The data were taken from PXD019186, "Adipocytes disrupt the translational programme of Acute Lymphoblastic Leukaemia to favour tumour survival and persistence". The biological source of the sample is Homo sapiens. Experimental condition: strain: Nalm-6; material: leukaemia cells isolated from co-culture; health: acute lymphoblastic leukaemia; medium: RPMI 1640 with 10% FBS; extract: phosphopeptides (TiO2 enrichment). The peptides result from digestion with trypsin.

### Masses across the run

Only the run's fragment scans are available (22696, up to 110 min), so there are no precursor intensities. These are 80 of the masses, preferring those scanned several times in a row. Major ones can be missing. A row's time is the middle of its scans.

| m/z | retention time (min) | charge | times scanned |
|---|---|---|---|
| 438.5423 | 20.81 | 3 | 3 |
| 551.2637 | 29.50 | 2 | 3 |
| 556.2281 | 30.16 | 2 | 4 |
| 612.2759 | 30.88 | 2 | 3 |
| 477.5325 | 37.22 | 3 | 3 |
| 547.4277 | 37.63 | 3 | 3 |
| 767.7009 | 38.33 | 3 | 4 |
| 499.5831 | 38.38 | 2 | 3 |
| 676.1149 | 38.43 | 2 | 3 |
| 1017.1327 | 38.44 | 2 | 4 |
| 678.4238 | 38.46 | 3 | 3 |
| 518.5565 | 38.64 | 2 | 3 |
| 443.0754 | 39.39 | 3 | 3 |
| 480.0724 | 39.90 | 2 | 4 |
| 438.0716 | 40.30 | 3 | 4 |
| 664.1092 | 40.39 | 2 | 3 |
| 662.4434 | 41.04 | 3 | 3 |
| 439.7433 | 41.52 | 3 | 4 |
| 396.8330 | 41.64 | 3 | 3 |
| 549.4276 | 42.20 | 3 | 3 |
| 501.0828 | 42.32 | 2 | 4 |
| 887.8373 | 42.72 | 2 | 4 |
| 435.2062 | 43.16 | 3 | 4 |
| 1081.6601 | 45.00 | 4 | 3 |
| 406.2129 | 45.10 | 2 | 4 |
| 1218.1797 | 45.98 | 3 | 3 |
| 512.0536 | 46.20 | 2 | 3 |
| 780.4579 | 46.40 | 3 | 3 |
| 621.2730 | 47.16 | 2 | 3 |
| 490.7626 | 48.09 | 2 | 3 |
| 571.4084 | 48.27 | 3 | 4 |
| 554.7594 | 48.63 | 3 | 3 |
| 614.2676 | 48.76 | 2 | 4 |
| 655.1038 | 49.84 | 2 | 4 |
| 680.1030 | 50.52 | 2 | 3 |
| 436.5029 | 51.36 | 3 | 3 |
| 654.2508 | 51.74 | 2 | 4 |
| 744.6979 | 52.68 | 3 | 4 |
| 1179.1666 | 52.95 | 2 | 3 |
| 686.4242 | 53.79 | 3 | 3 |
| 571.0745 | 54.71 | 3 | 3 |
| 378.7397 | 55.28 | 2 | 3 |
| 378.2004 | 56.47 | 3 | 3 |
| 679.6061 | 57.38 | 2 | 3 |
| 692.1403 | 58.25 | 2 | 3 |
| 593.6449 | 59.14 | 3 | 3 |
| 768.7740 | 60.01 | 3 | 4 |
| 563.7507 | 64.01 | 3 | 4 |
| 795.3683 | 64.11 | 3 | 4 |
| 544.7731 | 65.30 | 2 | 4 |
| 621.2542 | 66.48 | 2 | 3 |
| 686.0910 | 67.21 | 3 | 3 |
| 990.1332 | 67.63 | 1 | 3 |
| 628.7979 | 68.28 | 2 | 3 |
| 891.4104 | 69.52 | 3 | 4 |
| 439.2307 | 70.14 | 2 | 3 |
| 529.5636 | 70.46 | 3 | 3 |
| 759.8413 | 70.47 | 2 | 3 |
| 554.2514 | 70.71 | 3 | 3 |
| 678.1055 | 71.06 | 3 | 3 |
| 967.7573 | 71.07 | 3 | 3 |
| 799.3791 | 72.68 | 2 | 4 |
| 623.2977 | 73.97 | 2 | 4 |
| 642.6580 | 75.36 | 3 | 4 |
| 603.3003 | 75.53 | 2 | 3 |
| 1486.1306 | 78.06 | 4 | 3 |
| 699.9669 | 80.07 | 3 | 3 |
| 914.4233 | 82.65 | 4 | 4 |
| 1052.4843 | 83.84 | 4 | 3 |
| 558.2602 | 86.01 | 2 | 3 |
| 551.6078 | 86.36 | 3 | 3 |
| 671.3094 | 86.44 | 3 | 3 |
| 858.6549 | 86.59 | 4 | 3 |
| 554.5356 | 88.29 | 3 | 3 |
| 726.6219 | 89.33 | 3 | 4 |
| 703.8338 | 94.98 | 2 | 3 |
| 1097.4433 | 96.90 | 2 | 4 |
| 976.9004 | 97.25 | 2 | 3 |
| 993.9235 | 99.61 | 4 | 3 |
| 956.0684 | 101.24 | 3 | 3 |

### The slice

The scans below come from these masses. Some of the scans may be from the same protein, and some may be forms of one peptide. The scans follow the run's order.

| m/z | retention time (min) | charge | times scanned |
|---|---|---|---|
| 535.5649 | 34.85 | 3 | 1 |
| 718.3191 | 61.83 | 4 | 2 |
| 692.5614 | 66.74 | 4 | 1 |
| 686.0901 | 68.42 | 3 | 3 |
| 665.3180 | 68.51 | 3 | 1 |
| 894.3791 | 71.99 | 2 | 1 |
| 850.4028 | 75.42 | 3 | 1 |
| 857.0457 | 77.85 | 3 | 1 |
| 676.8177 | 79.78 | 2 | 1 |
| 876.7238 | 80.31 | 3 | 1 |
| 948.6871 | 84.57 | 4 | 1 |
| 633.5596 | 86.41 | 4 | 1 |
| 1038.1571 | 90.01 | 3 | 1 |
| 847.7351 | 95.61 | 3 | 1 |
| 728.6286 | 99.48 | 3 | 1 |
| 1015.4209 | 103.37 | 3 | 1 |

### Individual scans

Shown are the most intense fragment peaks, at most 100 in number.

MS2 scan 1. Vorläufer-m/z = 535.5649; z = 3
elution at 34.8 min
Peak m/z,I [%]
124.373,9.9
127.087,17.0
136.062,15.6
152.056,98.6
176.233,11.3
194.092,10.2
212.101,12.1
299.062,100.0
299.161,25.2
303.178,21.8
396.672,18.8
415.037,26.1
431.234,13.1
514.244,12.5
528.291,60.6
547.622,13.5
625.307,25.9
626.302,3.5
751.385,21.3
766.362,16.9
Peptide matches:
- GPGGSQGSQGPS[+79.9663]PQGAR	fairly confident, 90%
Source protein: Non-structural maintenance of chromosomes element 3 homolog (NSMCE3, Q96MG7)
Matched peaks:
303.18 → y3 +GAR
431.23 → y4 +Q
528.29 → y5 +P
396.67 → y7 2+ +PS[+79.9663]
212.10 → b3 +GPG
299.16 → y6-H3PO4 2+
751.39 → y8-H3PO4
194.09 → b3-H2O
127.09 → a2

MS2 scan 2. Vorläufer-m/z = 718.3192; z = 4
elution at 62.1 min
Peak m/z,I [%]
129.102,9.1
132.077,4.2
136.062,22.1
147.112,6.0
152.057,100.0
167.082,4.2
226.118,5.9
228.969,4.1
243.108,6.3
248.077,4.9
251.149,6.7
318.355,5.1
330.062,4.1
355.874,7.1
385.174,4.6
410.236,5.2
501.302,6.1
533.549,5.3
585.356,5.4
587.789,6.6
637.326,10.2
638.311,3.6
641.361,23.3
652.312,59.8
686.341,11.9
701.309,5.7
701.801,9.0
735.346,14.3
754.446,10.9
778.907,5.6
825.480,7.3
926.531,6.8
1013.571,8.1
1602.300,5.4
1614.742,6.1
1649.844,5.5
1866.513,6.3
Peptide matches:
- HIKEEPLS[+79.9663]EEEPC[+57.0215]TSTAIAS[+79.9663]PEKK	fairly confident, 90%
Source protein: Nucleolar protein 58 (NOP58, Q9Y2X3)
Matched peaks:
147.11 → y1 +K
501.30 → y4 +PEK
735.35 → y13 2+
251.15 → b2 +HI
637.33 → b5 +KEE
701.31 → b11 2+
129.10 → y1-H2O
641.36 → y6-H3PO4
754.45 → y7-H3PO4
825.48 → y8-H3PO4
926.53 → y9-H3PO4
1013.57 → y10-H3PO4
686.34 → y13-H3PO4 2+
587.79 → b10-H3PO4 2+
652.31 → b11-H3PO4 2+

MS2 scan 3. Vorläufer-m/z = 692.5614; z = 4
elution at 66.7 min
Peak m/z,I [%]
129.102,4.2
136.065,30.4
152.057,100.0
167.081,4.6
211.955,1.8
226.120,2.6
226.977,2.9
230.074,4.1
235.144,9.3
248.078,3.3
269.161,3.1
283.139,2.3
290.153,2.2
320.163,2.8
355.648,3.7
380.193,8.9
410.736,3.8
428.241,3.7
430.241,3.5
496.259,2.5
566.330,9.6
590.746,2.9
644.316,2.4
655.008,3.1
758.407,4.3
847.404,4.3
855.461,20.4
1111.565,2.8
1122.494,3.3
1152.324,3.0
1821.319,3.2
Peptide matches:
- S[+79.9663]PS[+79.9663]PPTQHTGQPPGQPSAPSQLSAPR	tentative, 45%
- S[+79.9663]PSPPTQHT[+79.9663]GQPPGQPSAPSQLSAPR	doubtful, 5%
- S[+79.9663]PSPPT[+79.9663]QHTGQPPGQPSAPSQLSAPR	doubtful, 5%
- other	tentative, 45%
The doubt is over which residue is modified.
Source protein: Rho GTPase-activating protein 17 (ARHGAP17, Q68EM7), if the peptide is right
Matched peaks for the leading candidate:
430.24 → y4
758.41 → y7 +SQL
855.46 → y8 +P
428.24 → y8 2+
1111.57 → y22-NH3 2+
167.08 → b2-H3PO4
590.75 → b11-H3PO4 2+

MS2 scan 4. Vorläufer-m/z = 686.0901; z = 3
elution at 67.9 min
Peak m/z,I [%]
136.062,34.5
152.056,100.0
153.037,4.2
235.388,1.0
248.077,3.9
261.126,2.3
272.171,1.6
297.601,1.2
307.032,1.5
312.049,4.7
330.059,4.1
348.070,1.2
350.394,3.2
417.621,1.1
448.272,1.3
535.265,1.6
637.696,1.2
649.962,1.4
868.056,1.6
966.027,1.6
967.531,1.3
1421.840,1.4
Peptide matches: no reliable match

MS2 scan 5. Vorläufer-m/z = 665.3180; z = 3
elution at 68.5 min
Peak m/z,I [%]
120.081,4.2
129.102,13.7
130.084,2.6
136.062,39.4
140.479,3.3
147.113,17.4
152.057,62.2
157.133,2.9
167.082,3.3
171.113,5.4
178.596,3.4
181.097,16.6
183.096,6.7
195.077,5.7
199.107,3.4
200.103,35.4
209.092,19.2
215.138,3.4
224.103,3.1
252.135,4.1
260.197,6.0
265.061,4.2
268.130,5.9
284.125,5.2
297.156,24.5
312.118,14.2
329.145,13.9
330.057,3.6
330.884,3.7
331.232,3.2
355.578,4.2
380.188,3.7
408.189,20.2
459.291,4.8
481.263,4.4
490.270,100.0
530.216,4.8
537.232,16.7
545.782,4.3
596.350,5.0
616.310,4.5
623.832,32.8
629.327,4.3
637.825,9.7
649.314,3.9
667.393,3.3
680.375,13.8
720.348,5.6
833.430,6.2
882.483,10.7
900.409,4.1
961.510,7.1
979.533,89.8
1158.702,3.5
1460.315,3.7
Peptide matches:
- [-17.0265]-QPAQELS[+79.9663]PTPGGTAHQALK	fairly confident, 90%
- [-17.0265]-QPAQELSPT[+79.9663]PGGTAHQALK	doubtful, 5%
The doubt is over which residue is modified.
Source protein: Centrosomal protein of 131 kDa (CEP131, Q9UPN4)
Matched peaks for the leading candidate:
147.11 → y1 +K
260.20 → y2 +L
331.23 → y3 +A
459.29 → y4 +Q
596.35 → y5 +H
667.39 → y6 +A
882.48 → y9 +GGT
979.53 → y10 +P
490.27 → y10 2+
209.09 → b2 +[-17.0265]-QP
408.19 → b4 +AQ
537.23 → b5 +E
129.10 → y1-H2O
130.08 → y1-NH3
961.51 → y10-H2O
481.26 → y10-H2O 2+
623.83 → y13-H3PO4 2+
680.38 → y14-H3PO4 2+
720.35 → y14-H2O 2+
181.10 → a2
252.14 → a3
171.11 → int. PT-CO
199.11 → int. PT
200.10 → int. AQ
265.06 → int. S[+79.9663]P
297.16 → int. PAQ
329.15 → int. AQE

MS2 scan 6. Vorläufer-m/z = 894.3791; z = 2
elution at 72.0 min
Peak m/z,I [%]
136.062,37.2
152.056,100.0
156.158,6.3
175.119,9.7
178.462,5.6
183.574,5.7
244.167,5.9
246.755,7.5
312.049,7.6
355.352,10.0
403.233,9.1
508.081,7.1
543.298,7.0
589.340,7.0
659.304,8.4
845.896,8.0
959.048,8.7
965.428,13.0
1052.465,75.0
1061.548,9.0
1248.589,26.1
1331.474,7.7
Peptide matches:
- DGSIS[+79.9663]PVSSEC[+57.0215]SVVER	fairly confident, 85%
- other	doubtful, 15%
Source protein: Zinc finger and BTB domain-containing protein 44 (ZBTB44, Q8NCP5)
Matched peaks:
175.12 → y1 +R
403.23 → y3 +VE
589.34 → y5 +SV
965.43 → y8 +SEC[+57.0215]
1052.47 → y9 +S
1248.59 → y11 +PV
659.30 → y12-H3PO4 2+

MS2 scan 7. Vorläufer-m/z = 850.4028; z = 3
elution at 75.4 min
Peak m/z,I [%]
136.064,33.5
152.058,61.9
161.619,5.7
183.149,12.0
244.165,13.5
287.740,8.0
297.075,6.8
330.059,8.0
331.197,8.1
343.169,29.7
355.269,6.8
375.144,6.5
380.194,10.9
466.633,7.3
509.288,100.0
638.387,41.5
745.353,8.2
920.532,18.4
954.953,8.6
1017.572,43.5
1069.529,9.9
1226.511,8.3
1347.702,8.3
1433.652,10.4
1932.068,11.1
Peptide matches:
- DSPLGPC[+57.0215]RGES[+79.9663]PPTPPGQPPISPK isolated at M+1	tentative, 40%
- DS[+79.9663]PLGPC[+57.0215]RGESPPTPPGQPPISPK isolated at M+1	doubtful, 20%
- other	tentative, 40%
The doubt is over which residue is modified.
Source protein: Phosphatidylinositol 3,4,5-trisphosphate 5-phosphatase 1 (INPP5D, Q92835), if the peptide is right
Matched peaks for the leading candidate:
244.17 → y2 +PK
331.20 → y3 +S
638.39 → y6 +PPI
1017.57 → y10
509.29 → y10 2+
1433.65 → b14-H3PO4
380.19 → int. PPGQ

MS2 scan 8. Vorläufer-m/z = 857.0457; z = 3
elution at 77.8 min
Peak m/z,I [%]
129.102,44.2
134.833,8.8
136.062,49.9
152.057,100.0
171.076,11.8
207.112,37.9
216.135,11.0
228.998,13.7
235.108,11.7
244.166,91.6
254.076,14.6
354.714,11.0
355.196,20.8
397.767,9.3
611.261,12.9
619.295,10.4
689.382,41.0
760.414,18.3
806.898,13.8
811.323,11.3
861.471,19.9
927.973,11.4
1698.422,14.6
Peptide matches:
- SFS[+79.9663]KEELM[+15.9949]SSDLEETAGSTSIPK	doubtful, 25%
- SFSKEELM[+15.9949]S[+79.9663]SDLEETAGSTSIPK	doubtful, 15%
- SFSKEELM[+15.9949]SS[+79.9663]DLEETAGSTSIPK	doubtful, 15%
- other	tentative, 45%
The doubt is over which residue is modified.
Source protein: Nucleolar protein 56 (NOP56, O00567), if the peptide is right
Matched peaks for the leading candidate:
244.17 → y2 +PK
689.38 → y7
760.41 → y8 +A
861.47 → y9 +T
235.11 → b2 +SF
129.10 → y1-H2O
207.11 → a2

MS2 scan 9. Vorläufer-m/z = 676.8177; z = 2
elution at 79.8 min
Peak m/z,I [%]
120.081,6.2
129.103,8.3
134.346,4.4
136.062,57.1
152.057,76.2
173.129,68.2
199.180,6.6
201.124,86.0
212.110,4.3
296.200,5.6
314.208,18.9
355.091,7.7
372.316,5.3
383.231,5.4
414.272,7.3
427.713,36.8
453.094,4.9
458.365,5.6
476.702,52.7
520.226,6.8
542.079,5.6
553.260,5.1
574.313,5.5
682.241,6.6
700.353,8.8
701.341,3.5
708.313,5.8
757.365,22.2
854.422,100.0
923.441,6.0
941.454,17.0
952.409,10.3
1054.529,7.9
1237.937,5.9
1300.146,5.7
Peptide matches:
- SILSPGGS[+79.9663]C[+57.0215]GPIK	confident, 99%
Source protein: General transcription factor II-I (GTF2I, P78347)
Matched peaks:
414.27 → y4
952.41 → y9
476.70 → y9 2+
201.12 → b2 +SI
314.21 → b3 +L
129.10 → y1-H2O
700.35 → y7-H3PO4
757.37 → y8-H3PO4
854.42 → y9-H3PO4
427.71 → y9-H3PO4 2+
941.45 → y10-H3PO4
1054.53 → y11-H3PO4
296.20 → b3-H2O
383.23 → b4-H2O
173.13 → a2

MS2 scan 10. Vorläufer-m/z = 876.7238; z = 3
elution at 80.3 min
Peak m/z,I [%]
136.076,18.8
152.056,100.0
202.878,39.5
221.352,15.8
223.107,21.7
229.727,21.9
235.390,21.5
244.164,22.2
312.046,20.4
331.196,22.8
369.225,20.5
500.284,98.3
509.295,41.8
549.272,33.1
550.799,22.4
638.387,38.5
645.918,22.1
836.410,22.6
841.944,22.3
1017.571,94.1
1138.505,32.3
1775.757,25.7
Peptide matches:
- DS[+79.9663]PLGPC[+57.0215]RGES[+79.9663]PPTPPGQPPISPK	doubtful, 20%
- DS[+79.9663]PLGPC[+57.0215]RGESPPT[+79.9663]PPGQPPISPK	doubtful, 20%
- DSPLGPC[+57.0215]RGES[+79.9663]PPT[+79.9663]PPGQPPISPK	doubtful, 15%
- other	tentative, 45%
The doubt is over which residue is modified.
Source protein: Phosphatidylinositol 3,4,5-trisphosphate 5-phosphatase 1 (INPP5D, Q92835), if the peptide is right
Matched peaks for the leading candidate:
244.16 → y2 +PK
331.20 → y3 +S
638.39 → y6 +PPI
1017.57 → y10
509.30 → y10 2+
500.28 → y10-H2O 2+
550.80 → y11-H2O 2+
549.27 → b6-H3PO4

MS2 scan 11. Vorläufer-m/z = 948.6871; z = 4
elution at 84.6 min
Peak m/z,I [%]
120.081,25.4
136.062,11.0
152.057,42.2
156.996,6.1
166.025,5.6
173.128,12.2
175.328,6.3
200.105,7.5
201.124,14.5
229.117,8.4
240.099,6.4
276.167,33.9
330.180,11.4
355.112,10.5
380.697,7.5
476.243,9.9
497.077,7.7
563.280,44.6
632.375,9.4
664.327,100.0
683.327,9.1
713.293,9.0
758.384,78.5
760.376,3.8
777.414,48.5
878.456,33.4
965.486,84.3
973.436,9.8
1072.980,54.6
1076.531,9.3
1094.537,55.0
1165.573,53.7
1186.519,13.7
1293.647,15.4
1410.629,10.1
Peptide matches:
- LSFASETPLEKEPHS[+79.9663]PADQPEQQAESTLTSAETR	tentative, 40%
- LSFASET[+79.9663]PLEKEPHSPADQPEQQAESTLTSAETR	doubtful, 35%
- LSFAS[+79.9663]ETPLEKEPHSPADQPEQQAESTLTSAETR	doubtful, 10%
The doubt is over which residue is modified.
Source protein: Zinc finger protein 106 (ZNF106, Q9H2Y7)
Matched peaks for the leading candidate:
276.17 → y2 +TR
476.24 → y4 +AE
563.28 → y5 +S
664.33 → y6 +T
777.41 → y7 +L
878.46 → y8 +T
965.49 → y9 +S
1094.54 → y10 +E
1165.57 → y11 +A
1293.65 → y12 +Q
201.12 → b2 +LS
1072.98 → b19 2+
760.38 → y7-NH3
380.70 → y7-NH3 2+
1076.53 → y10-H2O
330.18 → b3-H2O
173.13 → a2
200.11 → int. QA
120.08 → imm F

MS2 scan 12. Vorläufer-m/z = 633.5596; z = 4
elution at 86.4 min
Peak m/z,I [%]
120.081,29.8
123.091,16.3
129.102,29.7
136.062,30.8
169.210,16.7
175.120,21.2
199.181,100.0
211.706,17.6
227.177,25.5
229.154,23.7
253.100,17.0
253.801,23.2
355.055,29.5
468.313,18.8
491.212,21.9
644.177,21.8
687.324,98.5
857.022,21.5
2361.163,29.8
Peptide matches: unidentified

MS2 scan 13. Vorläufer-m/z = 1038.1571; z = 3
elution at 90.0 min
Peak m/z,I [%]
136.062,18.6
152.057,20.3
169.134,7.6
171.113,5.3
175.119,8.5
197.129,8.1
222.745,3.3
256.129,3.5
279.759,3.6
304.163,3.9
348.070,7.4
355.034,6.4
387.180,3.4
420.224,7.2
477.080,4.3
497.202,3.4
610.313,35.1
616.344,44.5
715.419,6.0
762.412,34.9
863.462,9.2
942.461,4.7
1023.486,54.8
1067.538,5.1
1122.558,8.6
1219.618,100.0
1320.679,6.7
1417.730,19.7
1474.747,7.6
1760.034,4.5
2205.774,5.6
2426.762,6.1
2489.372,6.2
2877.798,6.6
Peptide matches:
- VSGTLDT[+79.9663]PEKTVDSQGPTPVC[+57.0215]TPTFLER	tentative, 45%
- VS[+79.9663]GTLDTPEKTVDSQGPTPVC[+57.0215]TPTFLER	doubtful, 15%
- VSGTLDTPEKTVDS[+79.9663]QGPTPVC[+57.0215]TPTFLER	doubtful, 15%
- VSGT[+79.9663]LDTPEKTVDSQGPTPVC[+57.0215]TPTFLER	doubtful, 10%
- other	doubtful, 15%
The doubt is over which residue is modified.
Source protein: MKI67 FHA domain-interacting nucleolar phosphoprotein (NIFK, Q9BYG3), if the peptide is right
Matched peaks for the leading candidate:
175.12 → y1 +R
304.16 → y2 +E
762.41 → y6
863.46 → y7 +T
1023.49 → y8 +C[+57.0215]
1122.56 → y9 +V
1219.62 → y10 +P
610.31 → y10 2+
1320.68 → y11 +T
1417.73 → y12 +P
1474.75 → y13 +G
169.13 → int. PV-CO
197.13 → int. PV
256.13 → int. GPT

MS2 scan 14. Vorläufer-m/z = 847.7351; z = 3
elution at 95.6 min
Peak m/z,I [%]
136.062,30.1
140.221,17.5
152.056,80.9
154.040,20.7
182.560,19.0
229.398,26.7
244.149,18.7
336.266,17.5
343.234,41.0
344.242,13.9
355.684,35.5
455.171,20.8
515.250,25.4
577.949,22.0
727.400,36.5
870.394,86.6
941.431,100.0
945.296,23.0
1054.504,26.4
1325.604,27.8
Peptide matches:
- TDQGILVTNQDAC[+57.0215]ALASSVSS[+79.9663]PVK	tentative, 60%
- TDQGILVTNQDAC[+57.0215]ALASSVS[+79.9663]SPVK	doubtful, 15%
- TDQGILVTNQDAC[+57.0215]ALASS[+79.9663]VSSPVK	doubtful, 5%
- other	doubtful, 20%
The doubt is over which residue is modified.
Source protein: MAX gene-associated protein (MGA, Q8IWI9)
Matched peaks for the leading candidate:
343.23 → y3 +PVK
870.39 → y8
941.43 → y9 +A
1054.50 → y10 +L
515.25 → b5
727.40 → b7 +LV

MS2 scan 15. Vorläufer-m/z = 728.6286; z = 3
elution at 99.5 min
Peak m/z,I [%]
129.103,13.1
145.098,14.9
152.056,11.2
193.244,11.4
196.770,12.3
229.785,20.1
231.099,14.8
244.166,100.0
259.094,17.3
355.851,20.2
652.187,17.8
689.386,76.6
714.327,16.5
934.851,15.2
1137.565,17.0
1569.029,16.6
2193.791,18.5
Peptide matches:
- EELMS[+79.9663]S[+79.9663]DLEETAGSTSIPK	doubtful, 25%
- EELMS[+79.9663]SDLEET[+79.9663]AGSTSIPK	doubtful, 15%
- EELMSS[+79.9663]DLEET[+79.9663]AGSTSIPK	doubtful, 10%
- other	tentative, 50%
The doubt is over which residue is modified.
Source protein: Nucleolar protein 56 (NOP56, O00567), if the peptide is right
Matched peaks for the leading candidate:
244.17 → y2 +PK
689.39 → y7
259.09 → b2 +EE
129.10 → y1-H2O
231.10 → a2

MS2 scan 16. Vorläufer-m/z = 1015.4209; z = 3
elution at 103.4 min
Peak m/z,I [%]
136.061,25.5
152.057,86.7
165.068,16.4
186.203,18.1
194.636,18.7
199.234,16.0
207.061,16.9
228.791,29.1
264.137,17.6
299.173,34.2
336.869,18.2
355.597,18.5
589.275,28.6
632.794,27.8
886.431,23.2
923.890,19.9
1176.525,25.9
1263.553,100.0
Peptide matches:
- GIQYIDLS[+79.9663]SDS[+79.9663]EDVVSPNC[+57.0215]SNTVQEK	doubtful, 10%
- GIQYIDLS[+79.9663]S[+79.9663]DSEDVVSPNC[+57.0215]SNTVQEK	doubtful, 10%
- GIQYIDLSS[+79.9663]DS[+79.9663]EDVVSPNC[+57.0215]SNTVQEK	doubtful, 10%
- GIQY[+79.9663]IDLS[+79.9663]SDSEDVVSPNC[+57.0215]SNTVQEK	doubtful, 5%
- other	leaning, 65%
The doubt is over which residue is modified.
Source protein: SWI/SNF-related matrix-associated actin-dependent regulator of chromatin subfamily A containing DEAD/H box 1 (SMARCAD1, Q9H4L7), if the peptide is right
Matched peaks for the leading candidate:
1176.53 → y10
1263.55 → y11 +S
299.17 → b3 +GIQ

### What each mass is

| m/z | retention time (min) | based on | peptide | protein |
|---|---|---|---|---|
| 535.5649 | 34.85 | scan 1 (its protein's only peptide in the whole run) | GPGGSQGSQGPS[+79.9663]PQGAR | NSMCE3 (rests on one peptide) |
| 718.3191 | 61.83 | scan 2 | HIKEEPLS[+79.9663]EEEPC[+57.0215]TSTAIAS[+79.9663]PEKK | NOP58 |
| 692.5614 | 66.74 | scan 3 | S[+79.9663]PS[+79.9663]PPTQHTGQPPGQPSAPSQLSAPR (only a guess) | ARHGAP17, if the peptide is right |
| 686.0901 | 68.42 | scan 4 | not assigned | - |
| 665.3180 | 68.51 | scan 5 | [-17.0265]-QPAQELS[+79.9663]PTPGGTAHQALK (site uncertain) | CEP131 |
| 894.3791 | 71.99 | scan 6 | DGSIS[+79.9663]PVSSEC[+57.0215]SVVER | ZBTB44 |
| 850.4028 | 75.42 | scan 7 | DSPLGPC[+57.0215]RGES[+79.9663]PPTPPGQPPISPK isolated at M+1 (only a guess) | INPP5D, if the peptide is right |
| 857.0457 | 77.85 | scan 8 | SFS[+79.9663]KEELM[+15.9949]SSDLEETAGSTSIPK (only a guess) | NOP56, if the peptide is right |
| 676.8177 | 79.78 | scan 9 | SILSPGGS[+79.9663]C[+57.0215]GPIK | GTF2I |
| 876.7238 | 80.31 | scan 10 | DS[+79.9663]PLGPC[+57.0215]RGES[+79.9663]PPTPPGQPPISPK (only a guess) | INPP5D, if the peptide is right |
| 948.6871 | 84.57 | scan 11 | LSFASETPLEKEPHS[+79.9663]PADQPEQQAESTLTSAETR (site uncertain) | ZNF106 |
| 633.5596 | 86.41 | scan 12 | not assigned | - |
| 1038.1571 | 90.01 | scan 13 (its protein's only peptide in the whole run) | VSGTLDT[+79.9663]PEKTVDSQGPTPVC[+57.0215]TPTFLER (only a guess) | NIFK, if the peptide is right (rests on one peptide) |
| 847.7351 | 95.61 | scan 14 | TDQGILVTNQDAC[+57.0215]ALASSVSS[+79.9663]PVK (site uncertain) | MGA |
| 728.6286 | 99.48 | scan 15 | EELMS[+79.9663]S[+79.9663]DLEETAGSTSIPK (only a guess) | NOP56, if the peptide is right |
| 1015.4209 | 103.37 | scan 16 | GIQYIDLS[+79.9663]SDS[+79.9663]EDVVSPNC[+57.0215]SNTVQEK (only a guess) | SMARCAD1, if the peptide is right |